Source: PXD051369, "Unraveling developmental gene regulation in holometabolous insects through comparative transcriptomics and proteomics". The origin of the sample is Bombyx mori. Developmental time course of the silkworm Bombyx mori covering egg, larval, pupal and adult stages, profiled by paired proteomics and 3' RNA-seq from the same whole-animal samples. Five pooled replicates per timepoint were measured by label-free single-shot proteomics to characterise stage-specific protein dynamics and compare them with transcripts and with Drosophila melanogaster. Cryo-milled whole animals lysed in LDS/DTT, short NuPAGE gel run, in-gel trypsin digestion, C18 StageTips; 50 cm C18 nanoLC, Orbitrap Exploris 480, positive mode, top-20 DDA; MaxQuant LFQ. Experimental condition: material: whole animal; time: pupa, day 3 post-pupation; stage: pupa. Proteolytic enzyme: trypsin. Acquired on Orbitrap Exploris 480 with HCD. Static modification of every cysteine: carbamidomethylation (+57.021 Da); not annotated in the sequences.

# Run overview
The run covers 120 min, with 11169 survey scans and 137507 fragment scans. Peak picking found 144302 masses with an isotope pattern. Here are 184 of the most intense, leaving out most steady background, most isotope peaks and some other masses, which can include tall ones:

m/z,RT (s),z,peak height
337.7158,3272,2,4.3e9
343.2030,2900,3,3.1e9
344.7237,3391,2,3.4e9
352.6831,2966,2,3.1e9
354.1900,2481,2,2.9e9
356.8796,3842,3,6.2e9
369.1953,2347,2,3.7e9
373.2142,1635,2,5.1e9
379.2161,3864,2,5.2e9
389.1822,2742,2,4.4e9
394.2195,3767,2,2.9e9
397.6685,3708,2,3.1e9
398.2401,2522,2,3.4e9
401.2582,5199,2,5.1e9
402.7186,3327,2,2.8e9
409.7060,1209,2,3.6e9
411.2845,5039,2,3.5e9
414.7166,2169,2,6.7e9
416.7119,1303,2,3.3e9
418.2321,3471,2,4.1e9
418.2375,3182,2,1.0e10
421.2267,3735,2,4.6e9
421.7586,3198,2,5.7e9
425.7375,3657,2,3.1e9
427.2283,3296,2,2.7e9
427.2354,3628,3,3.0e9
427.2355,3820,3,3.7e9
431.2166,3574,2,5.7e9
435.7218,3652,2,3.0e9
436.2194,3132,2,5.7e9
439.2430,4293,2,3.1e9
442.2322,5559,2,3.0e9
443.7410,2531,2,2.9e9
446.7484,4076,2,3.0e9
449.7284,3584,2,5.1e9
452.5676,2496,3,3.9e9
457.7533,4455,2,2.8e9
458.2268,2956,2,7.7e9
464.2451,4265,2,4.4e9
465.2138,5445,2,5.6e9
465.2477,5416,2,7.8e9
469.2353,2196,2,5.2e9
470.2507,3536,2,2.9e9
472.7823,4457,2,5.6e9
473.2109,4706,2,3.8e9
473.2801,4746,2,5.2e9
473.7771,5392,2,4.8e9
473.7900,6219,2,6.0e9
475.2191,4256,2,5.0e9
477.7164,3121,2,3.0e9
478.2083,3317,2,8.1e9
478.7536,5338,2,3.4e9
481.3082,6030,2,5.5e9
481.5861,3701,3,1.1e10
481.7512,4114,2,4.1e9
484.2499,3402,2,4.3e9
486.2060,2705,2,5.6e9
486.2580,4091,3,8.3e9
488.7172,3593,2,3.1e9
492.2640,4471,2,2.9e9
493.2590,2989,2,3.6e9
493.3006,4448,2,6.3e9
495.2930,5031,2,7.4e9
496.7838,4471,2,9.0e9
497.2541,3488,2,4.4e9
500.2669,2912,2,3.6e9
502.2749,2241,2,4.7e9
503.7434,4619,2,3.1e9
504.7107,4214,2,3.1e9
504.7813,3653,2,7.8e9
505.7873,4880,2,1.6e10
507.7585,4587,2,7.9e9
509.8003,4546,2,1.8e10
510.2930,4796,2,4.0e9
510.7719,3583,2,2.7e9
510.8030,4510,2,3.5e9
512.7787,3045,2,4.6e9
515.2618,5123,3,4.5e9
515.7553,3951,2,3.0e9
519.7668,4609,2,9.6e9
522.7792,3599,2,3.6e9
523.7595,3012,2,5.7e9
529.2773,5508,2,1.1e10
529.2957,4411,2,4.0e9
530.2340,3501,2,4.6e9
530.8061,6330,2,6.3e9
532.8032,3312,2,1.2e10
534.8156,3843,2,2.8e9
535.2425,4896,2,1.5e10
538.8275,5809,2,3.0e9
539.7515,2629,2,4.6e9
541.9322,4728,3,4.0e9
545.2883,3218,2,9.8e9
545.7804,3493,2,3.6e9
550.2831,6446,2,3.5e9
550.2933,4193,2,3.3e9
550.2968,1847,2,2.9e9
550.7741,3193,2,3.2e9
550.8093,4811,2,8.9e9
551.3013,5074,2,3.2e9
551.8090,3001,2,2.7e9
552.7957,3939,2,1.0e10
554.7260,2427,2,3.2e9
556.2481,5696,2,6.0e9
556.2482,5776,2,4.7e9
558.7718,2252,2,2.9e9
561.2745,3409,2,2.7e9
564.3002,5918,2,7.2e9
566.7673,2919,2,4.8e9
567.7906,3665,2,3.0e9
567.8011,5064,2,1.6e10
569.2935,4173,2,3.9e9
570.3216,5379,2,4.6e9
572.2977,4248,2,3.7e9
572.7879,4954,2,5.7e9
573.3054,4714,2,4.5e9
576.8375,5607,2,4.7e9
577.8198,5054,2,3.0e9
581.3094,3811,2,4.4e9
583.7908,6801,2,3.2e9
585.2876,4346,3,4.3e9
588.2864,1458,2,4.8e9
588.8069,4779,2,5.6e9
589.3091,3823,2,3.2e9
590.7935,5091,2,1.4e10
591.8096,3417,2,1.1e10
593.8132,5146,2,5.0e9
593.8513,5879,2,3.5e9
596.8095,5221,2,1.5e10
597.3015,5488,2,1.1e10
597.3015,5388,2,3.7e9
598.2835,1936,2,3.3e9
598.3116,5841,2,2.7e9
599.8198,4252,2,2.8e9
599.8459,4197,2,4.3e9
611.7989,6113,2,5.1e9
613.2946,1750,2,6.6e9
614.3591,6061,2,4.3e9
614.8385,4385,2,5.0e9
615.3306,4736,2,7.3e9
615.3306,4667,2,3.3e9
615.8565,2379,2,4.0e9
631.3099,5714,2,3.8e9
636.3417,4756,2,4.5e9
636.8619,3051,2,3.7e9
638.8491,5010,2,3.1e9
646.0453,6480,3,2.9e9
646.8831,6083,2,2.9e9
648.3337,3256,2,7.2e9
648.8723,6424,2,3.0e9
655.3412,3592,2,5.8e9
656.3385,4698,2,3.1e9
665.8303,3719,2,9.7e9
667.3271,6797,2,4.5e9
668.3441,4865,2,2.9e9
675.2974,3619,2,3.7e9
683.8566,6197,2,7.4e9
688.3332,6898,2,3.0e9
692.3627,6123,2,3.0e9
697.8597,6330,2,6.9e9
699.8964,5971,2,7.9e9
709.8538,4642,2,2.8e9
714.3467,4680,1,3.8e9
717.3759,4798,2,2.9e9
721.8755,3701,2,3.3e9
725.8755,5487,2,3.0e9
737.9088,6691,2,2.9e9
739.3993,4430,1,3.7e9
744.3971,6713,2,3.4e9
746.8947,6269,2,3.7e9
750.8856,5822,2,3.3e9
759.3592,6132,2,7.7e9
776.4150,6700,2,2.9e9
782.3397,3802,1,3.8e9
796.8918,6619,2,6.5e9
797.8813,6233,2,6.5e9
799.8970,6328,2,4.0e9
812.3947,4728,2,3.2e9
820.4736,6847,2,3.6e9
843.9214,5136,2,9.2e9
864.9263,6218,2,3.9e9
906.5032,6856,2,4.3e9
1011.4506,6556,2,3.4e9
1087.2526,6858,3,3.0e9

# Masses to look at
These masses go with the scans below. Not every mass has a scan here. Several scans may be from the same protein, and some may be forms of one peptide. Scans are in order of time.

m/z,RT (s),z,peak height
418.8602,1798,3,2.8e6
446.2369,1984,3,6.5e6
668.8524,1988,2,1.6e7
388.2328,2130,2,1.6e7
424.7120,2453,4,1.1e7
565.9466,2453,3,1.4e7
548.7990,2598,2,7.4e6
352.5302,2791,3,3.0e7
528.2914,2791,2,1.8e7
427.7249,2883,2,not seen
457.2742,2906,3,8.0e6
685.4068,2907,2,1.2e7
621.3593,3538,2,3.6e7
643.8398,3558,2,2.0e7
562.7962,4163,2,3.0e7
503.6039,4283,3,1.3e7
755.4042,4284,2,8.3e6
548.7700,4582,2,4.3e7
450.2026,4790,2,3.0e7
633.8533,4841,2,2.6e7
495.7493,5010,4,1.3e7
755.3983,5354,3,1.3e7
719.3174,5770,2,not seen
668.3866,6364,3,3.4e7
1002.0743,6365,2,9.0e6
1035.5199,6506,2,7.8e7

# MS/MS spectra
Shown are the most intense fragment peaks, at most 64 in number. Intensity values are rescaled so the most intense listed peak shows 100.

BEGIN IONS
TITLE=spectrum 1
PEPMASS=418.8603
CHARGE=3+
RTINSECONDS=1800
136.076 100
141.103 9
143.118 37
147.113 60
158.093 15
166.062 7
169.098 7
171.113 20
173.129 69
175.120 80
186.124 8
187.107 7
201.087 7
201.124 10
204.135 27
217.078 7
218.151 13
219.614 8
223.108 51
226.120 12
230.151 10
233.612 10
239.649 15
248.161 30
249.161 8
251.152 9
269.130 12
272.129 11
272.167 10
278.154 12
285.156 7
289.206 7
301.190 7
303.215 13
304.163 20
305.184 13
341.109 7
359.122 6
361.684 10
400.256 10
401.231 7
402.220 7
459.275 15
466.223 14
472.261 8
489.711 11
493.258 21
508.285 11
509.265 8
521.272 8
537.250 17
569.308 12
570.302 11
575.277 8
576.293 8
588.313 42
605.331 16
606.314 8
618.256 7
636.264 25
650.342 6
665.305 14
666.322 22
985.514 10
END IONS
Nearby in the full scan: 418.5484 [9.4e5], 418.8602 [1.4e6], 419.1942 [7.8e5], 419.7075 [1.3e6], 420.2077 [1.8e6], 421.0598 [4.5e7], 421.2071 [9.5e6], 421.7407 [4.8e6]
First choice: YIHEYDETGK
ID confidence: 0.99
Annotation: imm(Y) = 136.076 | y1 = 147.113 | y2-H2O = 186.124 | y2-NH3 = 187.107 | y2 = 204.135 | a2 = 249.161 | b4++ = 272.129 | y3 = 305.184 | y8++ = 489.711 | y9-H2O++ = 537.250

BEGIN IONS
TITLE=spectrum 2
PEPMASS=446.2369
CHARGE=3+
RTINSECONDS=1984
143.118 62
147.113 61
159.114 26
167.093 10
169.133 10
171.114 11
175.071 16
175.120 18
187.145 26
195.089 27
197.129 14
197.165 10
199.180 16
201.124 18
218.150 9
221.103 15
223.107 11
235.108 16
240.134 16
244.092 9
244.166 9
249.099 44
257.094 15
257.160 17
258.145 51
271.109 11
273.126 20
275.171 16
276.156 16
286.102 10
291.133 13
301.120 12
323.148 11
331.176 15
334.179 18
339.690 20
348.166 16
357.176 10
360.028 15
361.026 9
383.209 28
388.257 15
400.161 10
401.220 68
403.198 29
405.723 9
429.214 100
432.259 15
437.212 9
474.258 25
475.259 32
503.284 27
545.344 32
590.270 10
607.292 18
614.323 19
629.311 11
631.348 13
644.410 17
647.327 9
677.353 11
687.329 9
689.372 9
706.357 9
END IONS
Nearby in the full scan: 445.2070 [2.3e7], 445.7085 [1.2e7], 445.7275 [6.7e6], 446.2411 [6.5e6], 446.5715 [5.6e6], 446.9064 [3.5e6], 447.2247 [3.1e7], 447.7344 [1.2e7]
First choice: GLGHQNVQDIQK
ID confidence: 0.99
Annotation: a2 = 143.118 | y1 = 147.113 | b2 = 171.114 | y2-H2O = 257.160 | y2-NH3 = 258.145 | y2 = 275.171 | int(GHQ) = 323.148 | int(QDI) = 357.176 | y3 = 388.257 | y4 = 503.284 | b6-NH3 = 590.270 | b6 = 607.292 | y5-NH3 = 614.323 | y5 = 631.348 | b7 = 706.357

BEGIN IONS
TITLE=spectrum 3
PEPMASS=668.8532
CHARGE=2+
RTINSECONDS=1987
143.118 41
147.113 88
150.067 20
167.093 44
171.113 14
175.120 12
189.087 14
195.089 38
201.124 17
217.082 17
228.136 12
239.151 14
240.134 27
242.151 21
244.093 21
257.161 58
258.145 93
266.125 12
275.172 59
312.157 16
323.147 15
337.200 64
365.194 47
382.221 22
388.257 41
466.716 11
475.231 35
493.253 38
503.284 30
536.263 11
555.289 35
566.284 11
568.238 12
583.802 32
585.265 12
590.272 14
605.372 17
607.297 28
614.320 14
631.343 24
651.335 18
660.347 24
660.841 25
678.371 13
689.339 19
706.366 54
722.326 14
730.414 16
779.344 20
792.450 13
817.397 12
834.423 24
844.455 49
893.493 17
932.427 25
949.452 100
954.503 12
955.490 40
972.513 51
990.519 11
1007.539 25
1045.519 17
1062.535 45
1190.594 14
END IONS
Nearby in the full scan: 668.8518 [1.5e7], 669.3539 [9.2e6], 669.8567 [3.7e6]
Same neutral mass as scan 2, in a different charge state and at about the same time. The peaks in common include scan 2's b2, b6, b7, y1, y2, y3, y4 and y5.
First choice: GLGHQNVQDIQK
ID confidence: 0.99
Annotation: a2 = 143.118 | y1 = 147.113 | int(GH-CO) = 167.093 | b2 = 171.113 | int(GH) = 195.089 | b3 = 228.136 | int(IQ) = 242.151 | int(QD) = 244.093 | y2-H2O = 257.161 | y2-NH3 = 258.145 | int(HQ) = 266.125 | y2 = 275.172 | int(GHQ) = 323.147 | a4 = 337.200 | b4 = 365.194 | y3 = 388.257 | b9-NH3++ = 466.716 | b9++ = 475.231 | b5 = 493.253 | y4 = 503.284 | y9++ = 555.289 | y10++ = 583.802 | b6-NH3 = 590.272 | b6 = 607.297 | y5-NH3 = 614.320 | y5 = 631.343 | prec-NH3++ = 660.347 | a7 = 678.371 | b7-NH3 = 689.339 | b7 = 706.366 | y6 = 730.414 | b8-NH3 = 817.397 | b8 = 834.423 | y7 = 844.455 | b9-NH3 = 932.427 | b9 = 949.452 | y8-H2O = 954.503 | y8-NH3 = 955.490 | y8 = 972.513 | b10-NH3 = 1045.519 | b10 = 1062.535 | b11 = 1190.594

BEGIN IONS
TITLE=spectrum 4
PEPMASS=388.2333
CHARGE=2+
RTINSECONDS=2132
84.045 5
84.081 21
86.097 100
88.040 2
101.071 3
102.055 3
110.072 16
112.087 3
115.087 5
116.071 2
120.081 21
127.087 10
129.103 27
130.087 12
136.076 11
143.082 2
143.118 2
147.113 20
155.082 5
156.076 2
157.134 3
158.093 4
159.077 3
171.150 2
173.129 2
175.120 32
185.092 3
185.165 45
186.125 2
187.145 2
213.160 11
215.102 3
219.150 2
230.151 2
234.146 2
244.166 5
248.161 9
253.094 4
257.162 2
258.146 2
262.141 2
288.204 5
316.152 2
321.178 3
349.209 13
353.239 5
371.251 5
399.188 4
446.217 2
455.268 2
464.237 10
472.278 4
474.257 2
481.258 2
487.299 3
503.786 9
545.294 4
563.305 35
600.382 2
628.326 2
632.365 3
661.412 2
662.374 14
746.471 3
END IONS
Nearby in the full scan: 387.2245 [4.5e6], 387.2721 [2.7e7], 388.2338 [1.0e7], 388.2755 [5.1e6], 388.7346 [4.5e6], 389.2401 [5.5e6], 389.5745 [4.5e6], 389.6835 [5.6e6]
First choice: LVVDTTK
ID confidence: 0.99
Annotation: imm(K-NH3) = 84.081 | imm(L/I) = 86.097 | imm(D) = 88.040 | y1-H2O = 129.103 | y1-NH3 = 130.087 | y1 = 147.113 | a2 = 185.165 | b2 = 213.160 | int(VD) = 215.102 | y2-H2O = 230.151 | y2 = 248.161 | int(VDT) = 316.152 | y3 = 349.209 | y4 = 464.237 | y5-H2O = 545.294 | y5 = 563.305 | y6 = 662.374

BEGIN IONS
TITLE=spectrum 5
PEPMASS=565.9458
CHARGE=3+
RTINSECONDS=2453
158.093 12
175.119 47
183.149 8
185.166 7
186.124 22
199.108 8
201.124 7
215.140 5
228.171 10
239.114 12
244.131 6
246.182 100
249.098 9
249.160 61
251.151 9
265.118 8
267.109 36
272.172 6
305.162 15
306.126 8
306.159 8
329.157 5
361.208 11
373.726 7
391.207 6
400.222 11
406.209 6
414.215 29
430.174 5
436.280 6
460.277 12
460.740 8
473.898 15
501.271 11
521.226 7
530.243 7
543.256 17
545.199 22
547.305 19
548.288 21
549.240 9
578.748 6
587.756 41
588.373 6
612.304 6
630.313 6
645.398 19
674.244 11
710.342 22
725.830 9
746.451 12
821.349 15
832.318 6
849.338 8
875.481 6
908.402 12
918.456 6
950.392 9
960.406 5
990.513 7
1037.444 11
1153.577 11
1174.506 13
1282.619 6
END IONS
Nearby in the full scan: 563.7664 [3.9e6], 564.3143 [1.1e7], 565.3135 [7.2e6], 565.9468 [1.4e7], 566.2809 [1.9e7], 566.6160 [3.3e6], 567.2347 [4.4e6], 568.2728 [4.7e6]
Against scan 1, the neutral mass is about 441.26 Da heavier. Shifted by that mass, divided by the ion's charge: scan 1's y1 to 588.373 (y5 here), y2 to 645.398 (y6 here), y8++ to 710.342 (y12++ here).
First choice: YIHEYDETGKVDVK
ID confidence: 0.99
Annotation: int(GK) = 186.124 | y2-H2O = 228.171 | int(HE-CO) = 239.114 | y2 = 246.182 | int(HE-H2O) = 249.098 | a2 = 249.160 | int(IH) = 251.151 | int(HE) = 267.109 | y3 = 361.208 | y7++ = 373.726 | int(GKVD) = 400.222 | b3 = 414.215 | int(HEY) = 430.174 | y4 = 460.277 | y12+++ = 473.898 | b4 = 543.256 | int(HEYD) = 545.199 | y5 = 588.373 | y6 = 645.398 | y12++ = 710.342 | b12++ = 725.830 | b6 = 821.349 | y8 = 875.481 | b7 = 950.392 | y9 = 990.513 | y10 = 1153.577 | y11 = 1282.619

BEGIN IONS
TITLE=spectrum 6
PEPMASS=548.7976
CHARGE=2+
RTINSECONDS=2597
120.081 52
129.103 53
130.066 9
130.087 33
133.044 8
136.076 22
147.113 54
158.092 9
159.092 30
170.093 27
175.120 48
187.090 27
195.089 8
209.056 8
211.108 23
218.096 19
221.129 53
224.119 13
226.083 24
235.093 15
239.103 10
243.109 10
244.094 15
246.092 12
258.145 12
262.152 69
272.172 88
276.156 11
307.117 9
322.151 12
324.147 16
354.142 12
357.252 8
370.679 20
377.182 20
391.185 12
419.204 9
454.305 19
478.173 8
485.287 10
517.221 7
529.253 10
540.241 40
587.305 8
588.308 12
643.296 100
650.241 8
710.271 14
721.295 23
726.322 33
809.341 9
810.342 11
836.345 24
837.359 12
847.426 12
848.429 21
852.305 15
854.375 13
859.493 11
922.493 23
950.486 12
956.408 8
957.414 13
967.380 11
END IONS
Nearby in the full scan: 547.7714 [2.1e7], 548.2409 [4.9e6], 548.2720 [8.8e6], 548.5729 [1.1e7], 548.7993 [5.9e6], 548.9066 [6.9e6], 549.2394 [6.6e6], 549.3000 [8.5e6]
First choice: GRWENPPIK
ID confidence: 0.98
Annotation: y1-H2O = 129.103 | y1-NH3 = 130.087 | y1 = 147.113 | imm(W) = 159.092 | b5++ = 322.151 | y3 = 357.252 | b6++ = 370.679 | b7++ = 419.204 | y4 = 454.305 | b4 = 529.253 | b5 = 643.296 | a8 = 922.493 | b8 = 950.486

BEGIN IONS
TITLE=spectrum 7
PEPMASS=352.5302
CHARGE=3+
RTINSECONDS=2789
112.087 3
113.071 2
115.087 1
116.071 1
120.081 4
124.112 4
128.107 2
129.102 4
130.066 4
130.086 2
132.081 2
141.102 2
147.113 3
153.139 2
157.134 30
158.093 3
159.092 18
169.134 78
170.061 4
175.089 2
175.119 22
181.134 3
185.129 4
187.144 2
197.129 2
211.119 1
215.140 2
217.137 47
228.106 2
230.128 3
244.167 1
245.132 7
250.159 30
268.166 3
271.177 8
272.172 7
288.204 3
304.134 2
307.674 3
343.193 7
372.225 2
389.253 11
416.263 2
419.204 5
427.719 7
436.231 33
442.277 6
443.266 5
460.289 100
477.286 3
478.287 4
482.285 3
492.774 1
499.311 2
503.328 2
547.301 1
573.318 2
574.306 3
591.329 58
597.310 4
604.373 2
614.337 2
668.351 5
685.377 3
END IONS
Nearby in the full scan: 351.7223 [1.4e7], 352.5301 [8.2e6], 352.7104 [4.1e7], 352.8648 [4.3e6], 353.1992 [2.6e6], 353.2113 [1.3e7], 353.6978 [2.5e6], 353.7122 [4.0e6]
First choice: AIWADARPR
ID confidence: 0.99
Annotation: imm(R-NH3) = 112.087 | a2 = 157.134 | y1-NH3 = 158.093 | imm(W) = 159.092 | y1 = 175.119 | b2 = 185.129 | y4++ = 250.159 | y2 = 272.172 | y5++ = 307.674 | y6++ = 343.193 | y7-NH3++ = 427.719 | y7++ = 436.231 | y4-NH3 = 482.285 | y8++ = 492.774 | y4 = 499.311 | y5-NH3 = 597.310 | y5 = 614.337 | y6-NH3 = 668.351 | y6 = 685.377

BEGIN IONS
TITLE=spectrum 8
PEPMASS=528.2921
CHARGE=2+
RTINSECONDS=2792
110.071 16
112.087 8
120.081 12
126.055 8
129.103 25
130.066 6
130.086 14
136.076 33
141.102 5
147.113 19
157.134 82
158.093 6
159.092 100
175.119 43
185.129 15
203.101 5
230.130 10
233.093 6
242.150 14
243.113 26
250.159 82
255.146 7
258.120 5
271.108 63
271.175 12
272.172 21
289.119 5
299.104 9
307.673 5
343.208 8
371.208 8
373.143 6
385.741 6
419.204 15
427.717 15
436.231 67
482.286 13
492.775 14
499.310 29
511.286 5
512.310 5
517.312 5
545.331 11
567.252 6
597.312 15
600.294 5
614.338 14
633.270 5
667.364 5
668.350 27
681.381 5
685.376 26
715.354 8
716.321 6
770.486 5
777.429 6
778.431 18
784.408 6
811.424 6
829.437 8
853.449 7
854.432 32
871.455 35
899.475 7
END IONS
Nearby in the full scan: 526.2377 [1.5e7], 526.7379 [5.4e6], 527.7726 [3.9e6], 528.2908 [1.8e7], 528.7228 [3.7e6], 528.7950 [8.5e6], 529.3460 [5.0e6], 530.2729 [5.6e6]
Same neutral mass as scan 7, in a different charge state and at about the same time. The peaks in common include that scan's y2, y4, y4++, y5, y5++, y6, y7++ and y8++.
First choice: AIWADARPR
ID confidence: 0.99
Annotation: imm(R-NH3) = 112.087 | a2 = 157.134 | y1-NH3 = 158.093 | imm(W) = 159.092 | y1 = 175.119 | b2 = 185.129 | y4++ = 250.159 | y2-NH3 = 255.146 | y2 = 272.172 | y5++ = 307.673 | b3 = 371.208 | y7-NH3++ = 427.717 | y7++ = 436.231 | y4-NH3 = 482.286 | y8++ = 492.775 | y4 = 499.310 | y5-NH3 = 597.312 | y5 = 614.338 | y6-H2O = 667.364 | y6-NH3 = 668.350 | y6 = 685.376 | b7 = 784.408 | y7-H2O = 853.449 | y7-NH3 = 854.432 | y7 = 871.455

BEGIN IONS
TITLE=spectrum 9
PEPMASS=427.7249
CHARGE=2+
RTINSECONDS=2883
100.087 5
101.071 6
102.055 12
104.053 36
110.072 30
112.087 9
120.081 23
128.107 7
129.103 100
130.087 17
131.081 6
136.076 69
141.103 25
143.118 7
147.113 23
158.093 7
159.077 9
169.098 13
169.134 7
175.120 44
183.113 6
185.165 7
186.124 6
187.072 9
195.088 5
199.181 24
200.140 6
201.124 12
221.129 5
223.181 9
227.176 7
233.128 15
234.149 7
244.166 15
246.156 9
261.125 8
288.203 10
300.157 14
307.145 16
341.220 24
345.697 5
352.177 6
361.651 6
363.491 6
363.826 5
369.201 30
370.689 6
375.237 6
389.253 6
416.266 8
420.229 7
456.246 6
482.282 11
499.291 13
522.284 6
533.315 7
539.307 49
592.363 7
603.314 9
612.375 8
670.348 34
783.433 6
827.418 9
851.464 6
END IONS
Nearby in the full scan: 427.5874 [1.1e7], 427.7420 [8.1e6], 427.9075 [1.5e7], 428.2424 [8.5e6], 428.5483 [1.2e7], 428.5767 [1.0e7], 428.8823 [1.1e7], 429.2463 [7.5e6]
First choice: TGYLICK
ID confidence: 0.99
Annotation: y1-H2O = 129.103 | y1-NH3 = 130.087 | a2 = 131.081 | imm(Y) = 136.076 | y1 = 147.113 | b2 = 159.077 | y2 = 307.145 | y3 = 420.229 | y4 = 533.315
Looks chimeric with: AKGELIMGIGHR/3 at m/z 427.91, with y1 = 175.120 | b2 = 200.140 | y3 = 369.201 | y4 = 482.282 | b5 = 499.291 | y5 = 539.307 | b6 = 612.375 | y6 = 670.348 | y7 = 783.433

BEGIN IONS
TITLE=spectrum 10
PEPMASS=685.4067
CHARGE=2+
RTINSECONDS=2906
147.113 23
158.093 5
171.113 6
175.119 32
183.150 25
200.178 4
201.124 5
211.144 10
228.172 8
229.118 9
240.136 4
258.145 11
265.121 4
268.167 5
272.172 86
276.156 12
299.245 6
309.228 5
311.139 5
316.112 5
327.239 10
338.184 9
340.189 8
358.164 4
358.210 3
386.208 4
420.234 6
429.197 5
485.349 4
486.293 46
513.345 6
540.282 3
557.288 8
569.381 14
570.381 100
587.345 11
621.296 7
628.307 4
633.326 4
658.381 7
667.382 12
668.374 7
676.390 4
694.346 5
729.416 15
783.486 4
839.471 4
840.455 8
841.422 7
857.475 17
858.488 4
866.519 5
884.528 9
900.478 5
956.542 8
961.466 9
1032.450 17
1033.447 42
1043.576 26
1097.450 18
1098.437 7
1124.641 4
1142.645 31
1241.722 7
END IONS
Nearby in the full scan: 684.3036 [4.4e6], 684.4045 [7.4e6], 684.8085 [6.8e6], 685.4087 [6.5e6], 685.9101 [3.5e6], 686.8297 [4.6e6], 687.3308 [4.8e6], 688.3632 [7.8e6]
First choice: KVVSVQAATPLEK
ID confidence: 0.99
Annotation: y1 = 147.113 | a2 = 200.178 | b2-NH3 = 211.144 | b2 = 228.172 | y2-H2O = 258.145 | y2 = 276.156 | a3 = 299.245 | b3-H2O = 309.228 | b3 = 327.239 | int(PLE) = 340.189 | int(SVQA) = 386.208 | y8-H2O++ = 420.234 | a5 = 485.349 | y4 = 486.293 | b5 = 513.345 | y5 = 587.345 | y6 = 658.381 | y7 = 729.416 | b8 = 783.486 | y8-H2O = 839.471 | y8-NH3 = 840.455 | y8 = 857.475 | b9-H2O = 866.519 | b9 = 884.528 | y9 = 956.542 | y10 = 1043.576 | y11-H2O = 1124.641 | y11 = 1142.645 | y12 = 1241.722

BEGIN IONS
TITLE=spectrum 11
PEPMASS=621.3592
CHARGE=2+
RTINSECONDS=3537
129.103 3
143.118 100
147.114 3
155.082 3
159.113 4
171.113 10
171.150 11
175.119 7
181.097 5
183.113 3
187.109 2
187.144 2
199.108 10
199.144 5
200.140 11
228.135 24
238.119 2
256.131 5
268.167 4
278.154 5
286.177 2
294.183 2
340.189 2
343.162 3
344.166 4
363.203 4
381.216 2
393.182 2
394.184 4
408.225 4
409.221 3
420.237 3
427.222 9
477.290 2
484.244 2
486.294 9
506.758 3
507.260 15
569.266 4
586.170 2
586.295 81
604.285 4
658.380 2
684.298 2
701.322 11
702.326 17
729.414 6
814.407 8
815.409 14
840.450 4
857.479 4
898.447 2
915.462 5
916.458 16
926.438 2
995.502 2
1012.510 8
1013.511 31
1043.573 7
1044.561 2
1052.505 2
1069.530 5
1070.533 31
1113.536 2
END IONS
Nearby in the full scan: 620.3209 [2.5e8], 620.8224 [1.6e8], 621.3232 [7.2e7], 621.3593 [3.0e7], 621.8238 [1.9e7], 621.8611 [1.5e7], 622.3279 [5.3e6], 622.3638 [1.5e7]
Relative to scan 10, this peptide measures about 128.10 Da lighter. Recurring here: scan 10's y1, y4, y6, y7, y8 and y10. Moved by the same mass: scan 10's b3 to 199.144 (b2 here).
First choice: VVSVQAATPLEK
ID confidence: 0.90
Annotation: y1-H2O = 129.103 | y1 = 147.114 | a2 = 171.150 | b2 = 199.144 | b3-H2O = 268.167 | b3 = 286.177 | y8-H2O++ = 420.237 | y4 = 486.294 | y6 = 658.380 | y7 = 729.414 | y8-NH3 = 840.450 | y8 = 857.479 | y10 = 1043.573

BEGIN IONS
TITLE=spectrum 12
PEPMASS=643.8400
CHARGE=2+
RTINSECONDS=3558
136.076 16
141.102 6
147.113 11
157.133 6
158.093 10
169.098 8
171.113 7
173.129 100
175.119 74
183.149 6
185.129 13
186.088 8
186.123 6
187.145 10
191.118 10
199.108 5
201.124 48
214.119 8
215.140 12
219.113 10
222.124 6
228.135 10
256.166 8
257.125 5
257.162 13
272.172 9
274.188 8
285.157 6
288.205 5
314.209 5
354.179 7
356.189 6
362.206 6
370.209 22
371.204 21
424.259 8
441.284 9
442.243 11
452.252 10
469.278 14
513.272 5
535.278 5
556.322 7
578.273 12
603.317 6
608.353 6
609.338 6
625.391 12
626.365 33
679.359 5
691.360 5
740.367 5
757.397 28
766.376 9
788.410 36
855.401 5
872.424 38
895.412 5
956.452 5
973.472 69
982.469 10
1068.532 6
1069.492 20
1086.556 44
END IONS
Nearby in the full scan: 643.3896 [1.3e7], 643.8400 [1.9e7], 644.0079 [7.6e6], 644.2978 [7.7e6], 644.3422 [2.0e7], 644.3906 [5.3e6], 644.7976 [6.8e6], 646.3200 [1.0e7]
First choice: SILTDNSNGPIR
ID confidence: 0.98
Annotation: y1-NH3 = 158.093 | a2 = 173.129 | y1 = 175.119 | int(LT-CO) = 187.145 | b2 = 201.124 | int(LT) = 215.140 | y2 = 288.205 | b3 = 314.209 | y5 = 556.322 | y7-NH3 = 740.367 | y7 = 757.397 | y8-NH3 = 855.401 | y8 = 872.424 | y9-NH3 = 956.452 | y9 = 973.472 | y10 = 1086.556

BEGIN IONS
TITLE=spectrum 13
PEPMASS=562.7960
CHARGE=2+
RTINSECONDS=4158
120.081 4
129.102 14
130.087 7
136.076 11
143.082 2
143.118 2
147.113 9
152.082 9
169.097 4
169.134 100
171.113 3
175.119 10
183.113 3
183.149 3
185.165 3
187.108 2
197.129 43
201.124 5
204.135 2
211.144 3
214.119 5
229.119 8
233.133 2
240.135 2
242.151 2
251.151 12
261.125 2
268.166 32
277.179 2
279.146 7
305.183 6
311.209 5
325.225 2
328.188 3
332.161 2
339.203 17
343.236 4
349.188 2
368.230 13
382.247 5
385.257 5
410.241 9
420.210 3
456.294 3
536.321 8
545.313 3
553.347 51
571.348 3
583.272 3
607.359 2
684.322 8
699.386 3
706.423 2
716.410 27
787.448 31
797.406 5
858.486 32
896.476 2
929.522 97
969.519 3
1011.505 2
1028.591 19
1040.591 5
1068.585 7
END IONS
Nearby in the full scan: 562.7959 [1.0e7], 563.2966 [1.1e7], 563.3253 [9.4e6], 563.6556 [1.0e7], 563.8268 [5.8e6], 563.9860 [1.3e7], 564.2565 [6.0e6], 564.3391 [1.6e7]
First choice: LDVLTYDTGK
ID confidence: 0.90
Annotation: y1-H2O = 129.102 | y1-NH3 = 130.087 | imm(Y) = 136.076 | y1 = 147.113 | y2-NH3 = 187.108 | a2 = 201.124 | y2 = 204.135 | b2 = 229.119 | y3 = 305.183 | b3 = 328.188 | y4 = 420.210 | y5 = 583.272 | y6 = 684.322 | y7 = 797.406 | y8 = 896.476 | y9 = 1011.505

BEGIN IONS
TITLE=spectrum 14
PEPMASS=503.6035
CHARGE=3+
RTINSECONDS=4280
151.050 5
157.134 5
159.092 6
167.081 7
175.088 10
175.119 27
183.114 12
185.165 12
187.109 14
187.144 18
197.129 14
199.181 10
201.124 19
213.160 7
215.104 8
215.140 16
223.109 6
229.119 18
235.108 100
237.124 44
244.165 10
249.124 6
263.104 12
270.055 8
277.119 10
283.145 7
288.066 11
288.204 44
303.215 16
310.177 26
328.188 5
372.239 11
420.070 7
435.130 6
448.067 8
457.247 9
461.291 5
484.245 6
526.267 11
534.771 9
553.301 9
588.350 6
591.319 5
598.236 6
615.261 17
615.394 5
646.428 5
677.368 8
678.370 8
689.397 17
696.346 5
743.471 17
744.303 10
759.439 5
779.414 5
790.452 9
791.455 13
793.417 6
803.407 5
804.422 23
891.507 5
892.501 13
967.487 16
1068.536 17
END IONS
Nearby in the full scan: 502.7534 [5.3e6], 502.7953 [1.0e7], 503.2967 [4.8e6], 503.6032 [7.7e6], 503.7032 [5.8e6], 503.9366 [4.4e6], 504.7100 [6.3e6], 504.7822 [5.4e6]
Relative to scan 13, this peptide measures about 384.21 Da heavier. Recurring here: that scan's b2 and b3. Moved by the same mass: that scan's y2 to 588.350 (y5 here), y3 to 689.397 (y6 here), y4 to 804.422 (y7 here), y5 to 967.487 (y8 here), y6 to 1068.536 (y9 here).
First choice: LDVLTYDTGKDLR
ID confidence: 0.99
Annotation: y1 = 175.119 | a2 = 201.124 | b2 = 229.119 | y2 = 288.204 | b3-H2O = 310.177 | b3 = 328.188 | y8++ = 484.245 | y9++ = 534.771 | y5 = 588.350 | y10++ = 591.319 | y6 = 689.397 | y7 = 804.422 | y8 = 967.487 | y9 = 1068.536

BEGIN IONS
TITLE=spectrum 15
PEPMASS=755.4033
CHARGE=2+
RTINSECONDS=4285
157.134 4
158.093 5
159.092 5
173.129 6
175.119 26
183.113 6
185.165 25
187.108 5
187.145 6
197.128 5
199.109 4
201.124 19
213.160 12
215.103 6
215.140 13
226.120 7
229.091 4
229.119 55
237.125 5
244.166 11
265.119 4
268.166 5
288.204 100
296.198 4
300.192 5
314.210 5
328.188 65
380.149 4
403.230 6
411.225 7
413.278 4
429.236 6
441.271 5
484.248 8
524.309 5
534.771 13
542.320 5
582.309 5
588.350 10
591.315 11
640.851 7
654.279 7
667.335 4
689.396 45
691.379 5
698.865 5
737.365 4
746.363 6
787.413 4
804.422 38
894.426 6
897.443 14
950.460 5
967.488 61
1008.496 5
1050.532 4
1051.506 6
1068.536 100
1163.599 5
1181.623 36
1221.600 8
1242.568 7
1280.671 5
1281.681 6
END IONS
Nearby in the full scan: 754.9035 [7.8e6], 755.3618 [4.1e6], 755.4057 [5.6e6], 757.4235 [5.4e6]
First choice: LDVLTYDTGKDLR at M+1
ID confidence: 0.99
Annotation: y1-NH3 = 158.093 | y1 = 175.119 | int(VL-CO) = 185.165 | int(DV-CO) = 187.108 | int(LT-CO) = 187.145 | int(LT-H2O) = 197.128 | a2 = 201.124 | int(VL) = 213.160 | int(DV) = 215.103 | int(LT) = 215.140 | b2 = 229.119 | int(TY-CO) = 237.125 | int(TY) = 265.119 | y2 = 288.204 | int(VLT-H2O) = 296.198 | a3 = 300.192 | int(VLT) = 314.210 | b3 = 328.188 | int(TYD) = 380.149 | y3 = 403.230 | a4 = 413.278 | int(DVLT) = 429.236 | b4 = 441.271 | y8++ = 484.248 | b5-H2O = 524.309 | y9++ = 534.771 | b5 = 542.320 | y10-H2O++ = 582.309 | y5 = 588.350 | y10++ = 591.315 | y11++ = 640.851 | y6 = 689.396 | y7 = 804.422 | y8-NH3 = 950.460 | y8 = 967.488 | y9-H2O = 1050.532 | y9-NH3 = 1051.506 | y9 = 1068.536 | y10-H2O = 1163.599 | y10 = 1181.623 | b11 = 1221.600

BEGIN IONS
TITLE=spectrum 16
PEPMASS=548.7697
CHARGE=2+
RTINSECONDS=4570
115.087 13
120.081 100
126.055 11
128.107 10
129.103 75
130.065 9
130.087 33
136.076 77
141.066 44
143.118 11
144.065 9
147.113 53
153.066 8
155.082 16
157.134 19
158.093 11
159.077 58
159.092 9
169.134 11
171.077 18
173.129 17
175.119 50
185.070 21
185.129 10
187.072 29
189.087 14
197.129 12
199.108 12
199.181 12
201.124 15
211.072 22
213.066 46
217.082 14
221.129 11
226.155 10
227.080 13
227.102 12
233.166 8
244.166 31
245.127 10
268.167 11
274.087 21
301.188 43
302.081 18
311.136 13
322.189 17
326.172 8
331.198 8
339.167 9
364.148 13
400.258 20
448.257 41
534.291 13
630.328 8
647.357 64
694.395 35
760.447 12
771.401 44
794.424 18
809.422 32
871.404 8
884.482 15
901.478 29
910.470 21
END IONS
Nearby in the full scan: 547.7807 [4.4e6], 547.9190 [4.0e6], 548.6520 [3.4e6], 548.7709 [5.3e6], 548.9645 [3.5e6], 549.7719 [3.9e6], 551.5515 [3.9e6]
First choice: ADTDFVFGPK
ID confidence: 0.99
Annotation: imm(F) = 120.081 | y1-H2O = 129.103 | y1-NH3 = 130.087 | y1 = 147.113 | a2 = 159.077 | b2 = 187.072 | y2-H2O = 226.155 | y2 = 244.166 | y3 = 301.188 | y4 = 448.257 | y6 = 694.395 | y7 = 809.422 | y8 = 910.470

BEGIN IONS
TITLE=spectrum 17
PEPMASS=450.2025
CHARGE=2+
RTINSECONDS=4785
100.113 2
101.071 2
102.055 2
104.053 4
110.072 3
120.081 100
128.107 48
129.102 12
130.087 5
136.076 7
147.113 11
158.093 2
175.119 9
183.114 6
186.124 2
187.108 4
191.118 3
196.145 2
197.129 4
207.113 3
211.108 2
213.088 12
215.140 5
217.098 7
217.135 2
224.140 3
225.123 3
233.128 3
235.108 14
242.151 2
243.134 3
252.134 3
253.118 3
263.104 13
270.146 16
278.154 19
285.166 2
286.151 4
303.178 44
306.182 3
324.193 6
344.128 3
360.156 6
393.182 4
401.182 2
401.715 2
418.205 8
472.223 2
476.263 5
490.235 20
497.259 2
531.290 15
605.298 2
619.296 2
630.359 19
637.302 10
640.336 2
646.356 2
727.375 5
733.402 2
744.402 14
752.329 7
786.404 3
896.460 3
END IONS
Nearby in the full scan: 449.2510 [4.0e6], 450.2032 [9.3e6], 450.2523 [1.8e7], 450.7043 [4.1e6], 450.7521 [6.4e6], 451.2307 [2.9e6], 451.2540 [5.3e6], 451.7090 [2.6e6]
First choice: FDFPDMK
ID confidence: 0.99
Annotation: imm(M) = 104.053 | imm(F) = 120.081 | y1-H2O = 129.102 | y1-NH3 = 130.087 | y1 = 147.113 | a2 = 235.108 | b2 = 263.104 | y2 = 278.154 | int(PDM) = 344.128 | int(DFP) = 360.156 | y3 = 393.182 | y4-H2O = 472.223 | y4 = 490.235 | y5-H2O = 619.296 | y5 = 637.302 | y6 = 752.329

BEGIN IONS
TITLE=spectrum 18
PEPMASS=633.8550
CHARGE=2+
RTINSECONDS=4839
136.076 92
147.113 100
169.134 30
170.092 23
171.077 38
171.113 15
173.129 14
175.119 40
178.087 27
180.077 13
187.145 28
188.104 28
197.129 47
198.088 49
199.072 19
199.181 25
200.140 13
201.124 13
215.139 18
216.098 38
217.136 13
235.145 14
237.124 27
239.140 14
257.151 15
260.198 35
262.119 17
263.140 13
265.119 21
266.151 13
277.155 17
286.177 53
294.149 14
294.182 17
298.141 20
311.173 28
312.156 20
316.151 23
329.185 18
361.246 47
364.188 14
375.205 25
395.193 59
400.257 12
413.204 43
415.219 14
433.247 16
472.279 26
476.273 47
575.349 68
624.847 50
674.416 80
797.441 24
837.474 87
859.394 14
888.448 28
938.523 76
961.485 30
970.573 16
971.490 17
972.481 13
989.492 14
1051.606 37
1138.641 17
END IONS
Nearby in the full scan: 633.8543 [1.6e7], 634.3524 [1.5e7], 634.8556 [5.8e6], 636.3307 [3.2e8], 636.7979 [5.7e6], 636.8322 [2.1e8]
First choice: QSLTYVVDTIK
ID confidence: 0.90
Annotation: imm(Y) = 136.076 | y1 = 147.113 | int(SL-CO) = 173.129 | int(LT-CO) = 187.145 | a2 = 188.104 | int(LT-H2O) = 197.129 | b2-H2O = 198.088 | b2-NH3 = 199.072 | int(SL) = 201.124 | int(LT) = 215.139 | b2 = 216.098 | int(YV-CO) = 235.145 | int(TY-CO) = 237.124 | y2 = 260.198 | int(YV) = 263.140 | int(TY) = 265.119 | int(VDT-H2O) = 298.141 | b3-H2O = 311.173 | b3-NH3 = 312.156 | int(VDT) = 316.151 | b3 = 329.185 | y3 = 361.246 | int(TYV) = 364.188 | b4-NH3 = 413.204 | int(VVDT) = 415.219 | y4 = 476.273 | prec-H2O++ = 624.847 | y6 = 674.416 | y7 = 837.474 | b8-H2O = 888.448 | y8 = 938.523 | b9-H2O = 989.492 | y9 = 1051.606 | y10 = 1138.641

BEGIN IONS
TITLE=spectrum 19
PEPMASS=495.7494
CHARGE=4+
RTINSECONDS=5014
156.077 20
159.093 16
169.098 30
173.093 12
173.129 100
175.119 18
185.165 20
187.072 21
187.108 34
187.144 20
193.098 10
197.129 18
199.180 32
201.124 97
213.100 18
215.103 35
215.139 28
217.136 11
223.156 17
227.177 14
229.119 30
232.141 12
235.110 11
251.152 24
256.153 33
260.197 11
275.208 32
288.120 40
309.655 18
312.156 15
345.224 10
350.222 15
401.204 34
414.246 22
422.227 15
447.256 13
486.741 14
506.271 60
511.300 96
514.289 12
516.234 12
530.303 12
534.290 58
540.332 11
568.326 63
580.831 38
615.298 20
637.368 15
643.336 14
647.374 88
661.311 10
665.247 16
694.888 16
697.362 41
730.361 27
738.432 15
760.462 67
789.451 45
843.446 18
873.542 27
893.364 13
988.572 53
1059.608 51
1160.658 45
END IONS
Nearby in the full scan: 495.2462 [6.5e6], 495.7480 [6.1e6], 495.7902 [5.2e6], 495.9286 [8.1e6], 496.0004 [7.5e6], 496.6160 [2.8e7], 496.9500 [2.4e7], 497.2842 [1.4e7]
First choice: EGNMHNIDLILSHPSFR
ID confidence: 0.90
Annotation: y1 = 175.119 | b2 = 187.072 | y7++ = 422.227 | y4 = 506.271 | y5 = 643.336 | b6-H2O = 665.247 | y6 = 730.361 | y7 = 843.446 | b8-H2O = 893.364

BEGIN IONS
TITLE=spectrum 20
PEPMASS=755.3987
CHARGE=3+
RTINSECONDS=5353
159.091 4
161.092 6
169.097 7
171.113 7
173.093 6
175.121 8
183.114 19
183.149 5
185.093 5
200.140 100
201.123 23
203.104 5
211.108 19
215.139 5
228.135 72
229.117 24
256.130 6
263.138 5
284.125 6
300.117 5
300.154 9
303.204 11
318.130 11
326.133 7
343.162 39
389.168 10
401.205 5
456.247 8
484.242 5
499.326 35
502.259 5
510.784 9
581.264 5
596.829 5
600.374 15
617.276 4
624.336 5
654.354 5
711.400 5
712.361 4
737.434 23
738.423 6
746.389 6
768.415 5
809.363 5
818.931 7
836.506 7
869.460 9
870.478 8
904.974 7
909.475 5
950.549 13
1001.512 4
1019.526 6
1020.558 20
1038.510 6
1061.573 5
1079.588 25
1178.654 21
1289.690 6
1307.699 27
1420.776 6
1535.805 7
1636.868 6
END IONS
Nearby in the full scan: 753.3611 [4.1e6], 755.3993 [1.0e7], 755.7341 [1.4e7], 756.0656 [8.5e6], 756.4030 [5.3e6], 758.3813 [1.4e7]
First choice: NLDLATTDIEVENVHTPVGVK
ID confidence: 0.99
Annotation: int(AT) = 173.093 | int(TT-H2O) = 185.093 | a2 = 200.140 | int(LD-CO) = 201.123 | int(TT) = 203.104 | b2-NH3 = 211.108 | b2 = 228.135 | int(LD) = 229.117 | int(DLA) = 300.154 | y3 = 303.204 | int(TTD) = 318.130 | b3-NH3 = 326.133 | b3 = 343.162 | int(ATTD) = 389.168 | int(DLAT) = 401.205 | b4 = 456.247 | y5 = 499.326 | y6 = 600.374 | y12++ = 654.354 | b7-NH3 = 712.361 | y7 = 737.434 | y14++ = 768.415 | y15++ = 818.931 | y8 = 836.506 | y16++ = 869.460 | y17++ = 904.974 | y9 = 950.549 | y10-H2O = 1061.573 | y10 = 1079.588 | y11 = 1178.654 | y12-H2O = 1289.690 | y12 = 1307.699 | y13 = 1420.776 | y14 = 1535.805 | y15 = 1636.868

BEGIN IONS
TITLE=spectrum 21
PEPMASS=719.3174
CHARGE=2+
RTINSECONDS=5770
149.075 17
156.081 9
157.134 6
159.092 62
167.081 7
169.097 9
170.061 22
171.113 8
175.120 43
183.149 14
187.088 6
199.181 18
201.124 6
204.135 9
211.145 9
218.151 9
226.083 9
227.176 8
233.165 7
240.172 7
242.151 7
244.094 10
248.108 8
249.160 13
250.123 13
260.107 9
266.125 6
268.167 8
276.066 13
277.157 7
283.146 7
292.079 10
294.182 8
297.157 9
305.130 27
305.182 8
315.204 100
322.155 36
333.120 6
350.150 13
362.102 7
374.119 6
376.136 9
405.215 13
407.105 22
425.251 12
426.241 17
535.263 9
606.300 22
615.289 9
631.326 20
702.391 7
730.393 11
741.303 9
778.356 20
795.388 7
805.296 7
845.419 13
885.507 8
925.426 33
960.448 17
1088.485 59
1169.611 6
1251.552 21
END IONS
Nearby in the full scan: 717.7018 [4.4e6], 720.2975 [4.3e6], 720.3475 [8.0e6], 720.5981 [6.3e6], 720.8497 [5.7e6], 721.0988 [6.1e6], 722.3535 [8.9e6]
First choice: WYYFYNYYR
ID confidence: 0.99
Annotation: imm(W) = 159.092 | y1 = 175.120 | a2 = 322.155 | b2 = 350.150 | y4 = 615.289 | y5 = 778.356 | y6 = 925.426 | y7 = 1088.485 | y8 = 1251.552

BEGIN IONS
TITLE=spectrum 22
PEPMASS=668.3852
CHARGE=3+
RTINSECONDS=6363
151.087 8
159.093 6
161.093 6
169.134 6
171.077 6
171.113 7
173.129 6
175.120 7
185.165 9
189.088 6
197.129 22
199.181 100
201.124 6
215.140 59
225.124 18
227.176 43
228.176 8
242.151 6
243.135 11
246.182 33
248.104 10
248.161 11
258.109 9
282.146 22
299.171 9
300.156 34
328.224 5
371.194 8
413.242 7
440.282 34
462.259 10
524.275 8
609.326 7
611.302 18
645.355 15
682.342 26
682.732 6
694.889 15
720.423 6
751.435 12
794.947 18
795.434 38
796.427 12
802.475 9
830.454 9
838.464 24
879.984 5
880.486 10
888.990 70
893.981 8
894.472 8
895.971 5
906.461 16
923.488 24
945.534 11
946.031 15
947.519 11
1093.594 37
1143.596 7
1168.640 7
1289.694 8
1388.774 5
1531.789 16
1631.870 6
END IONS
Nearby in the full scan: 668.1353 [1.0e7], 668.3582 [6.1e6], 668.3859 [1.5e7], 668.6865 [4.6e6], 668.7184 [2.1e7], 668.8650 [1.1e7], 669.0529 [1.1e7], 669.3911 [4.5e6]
First choice: LLTSSLVWRPQIFSEVK
ID confidence: 0.99
Annotation: imm(W) = 159.093 | a2 = 199.181 | b2 = 227.176 | y2 = 246.182 | b3 = 328.224 | y4 = 462.259 | y5 = 609.326 | y10++ = 645.355 | y11++ = 694.889 | y12++ = 751.435 | y13++ = 794.947 | y14++ = 838.464 | y15-H2O++ = 879.984 | y15-H2O++ M+1 = 880.486 | y15++ = 888.990 | y16++ = 945.534 | y16++ M+1 = 946.031 | y8 = 947.519 | y10 = 1289.694 | y11 = 1388.774

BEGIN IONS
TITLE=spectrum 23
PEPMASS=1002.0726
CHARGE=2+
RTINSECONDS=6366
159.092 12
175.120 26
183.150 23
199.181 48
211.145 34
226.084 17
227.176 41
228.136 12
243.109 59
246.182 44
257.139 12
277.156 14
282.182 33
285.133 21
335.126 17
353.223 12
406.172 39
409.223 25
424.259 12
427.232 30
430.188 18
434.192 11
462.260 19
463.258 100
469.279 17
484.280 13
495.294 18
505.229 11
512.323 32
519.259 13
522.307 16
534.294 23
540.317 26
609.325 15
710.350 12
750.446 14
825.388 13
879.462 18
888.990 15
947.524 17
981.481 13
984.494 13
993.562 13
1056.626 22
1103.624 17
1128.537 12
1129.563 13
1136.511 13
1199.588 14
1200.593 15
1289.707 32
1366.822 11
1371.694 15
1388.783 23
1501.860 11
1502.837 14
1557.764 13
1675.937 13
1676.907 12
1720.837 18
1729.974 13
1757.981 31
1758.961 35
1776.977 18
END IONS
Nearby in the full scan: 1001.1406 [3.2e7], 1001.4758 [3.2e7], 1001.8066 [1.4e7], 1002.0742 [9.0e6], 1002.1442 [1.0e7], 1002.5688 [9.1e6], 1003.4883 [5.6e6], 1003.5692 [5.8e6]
The same neutral mass as scan 22, at another charge and at about the same time. Shared peaks include that scan's b2, y2, y4, y5, y8, y10, y11 and y15++.
First choice: LLTSSLVWRPQIFSEVK
ID confidence: 0.99
Annotation: imm(W) = 159.092 | a2 = 199.181 | b2 = 227.176 | y2 = 246.182 | y4 = 462.260 | b5-H2O = 484.280 | y5 = 609.325 | y15++ = 888.990 | y8 = 947.524 | prec-NH3++ = 993.562 | b9 = 1056.626 | y9 = 1103.624 | y10 = 1289.707 | y11 = 1388.783 | y12 = 1501.860 | y14 = 1675.937 | a15 = 1729.974 | b15 = 1757.981 | y15-H2O = 1758.961 | y15 = 1776.977

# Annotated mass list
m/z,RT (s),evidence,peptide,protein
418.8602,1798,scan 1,YIHEYDETGK,Vitellogenin domain-containing protein (A0A8R2M810)
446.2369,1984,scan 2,GLGHQNVQDIQK,Vitellogenin domain-containing protein (A0A8R2M810)
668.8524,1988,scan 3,GLGHQNVQDIQK,Vitellogenin domain-containing protein (A0A8R2M810)
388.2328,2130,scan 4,LVVDTTK,Vitellogenin domain-containing protein (A0A8R2M810)
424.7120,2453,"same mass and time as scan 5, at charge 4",YIHEYDETGKVDVK,Vitellogenin domain-containing protein (A0A8R2M810)
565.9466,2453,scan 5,YIHEYDETGKVDVK,Vitellogenin domain-containing protein (A0A8R2M810)
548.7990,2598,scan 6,GRWENPPIK,Vitellogenin domain-containing protein (A0A8R2M810)
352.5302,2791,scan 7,AIWADARPR,Vitellogenin domain-containing protein (A0A8R2M810)
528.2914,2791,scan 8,AIWADARPR,Vitellogenin domain-containing protein (A0A8R2M810)
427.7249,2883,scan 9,TGYLICK,Vitellogenin domain-containing protein (A0A8R2M810)
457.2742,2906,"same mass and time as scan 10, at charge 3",KVVSVQAATPLEK,Vitellogenin domain-containing protein (A0A8R2M810)
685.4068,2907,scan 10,KVVSVQAATPLEK,Vitellogenin domain-containing protein (A0A8R2M810)
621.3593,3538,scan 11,VVSVQAATPLEK,Vitellogenin domain-containing protein (A0A8R2M810)
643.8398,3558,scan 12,SILTDNSNGPIR,Vitellogenin domain-containing protein (A0A8R2M810)
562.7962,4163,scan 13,LDVLTYDTGK,Vitellogenin domain-containing protein (A0A8R2M810)
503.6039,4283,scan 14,LDVLTYDTGKDLR,Vitellogenin domain-containing protein (A0A8R2M810)
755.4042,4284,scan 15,LDVLTYDTGKDLR at M+1,Vitellogenin domain-containing protein (A0A8R2M810)
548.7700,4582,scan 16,ADTDFVFGPK,Vitellogenin domain-containing protein (A0A8R2M810)
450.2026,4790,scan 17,FDFPDMK,Vitellogenin domain-containing protein (A0A8R2M810)
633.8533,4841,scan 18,QSLTYVVDTIK,Vitellogenin domain-containing protein (A0A8R2M810)
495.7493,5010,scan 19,EGNMHNIDLILSHPSFR,Vitellogenin domain-containing protein (A0A8R2M810)
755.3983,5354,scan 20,NLDLATTDIEVENVHTPVGVK,Vitellogenin domain-containing protein (A0A8R2M810)
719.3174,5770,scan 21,WYYFYNYYR,Vitellogenin domain-containing protein (A0A8R2M810)
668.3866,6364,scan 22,LLTSSLVWRPQIFSEVK,Vitellogenin domain-containing protein (A0A8R2M810)
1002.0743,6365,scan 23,LLTSSLVWRPQIFSEVK,Vitellogenin domain-containing protein (A0A8R2M810)
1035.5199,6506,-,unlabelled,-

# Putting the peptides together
- Scans 1, 2, 3, 4, 5, 6, 7, 8, 9, 10, 11, 12, 13, 14, 15, 16, 17, 18, 19, 20, 21, 22 and 23: 19 peptides of Vitellogenin domain-containing protein (101743290, A0A8R2M810). These scans cover residues 2363-2375, 2381-2404, 2422-2433, 2747-2781, 2800-2812, 2913-2938, 2975-2986, 3015-3023, 3038-3044, 3148-3164, 3198-3206 and 3285-3295 of its 4169 residues.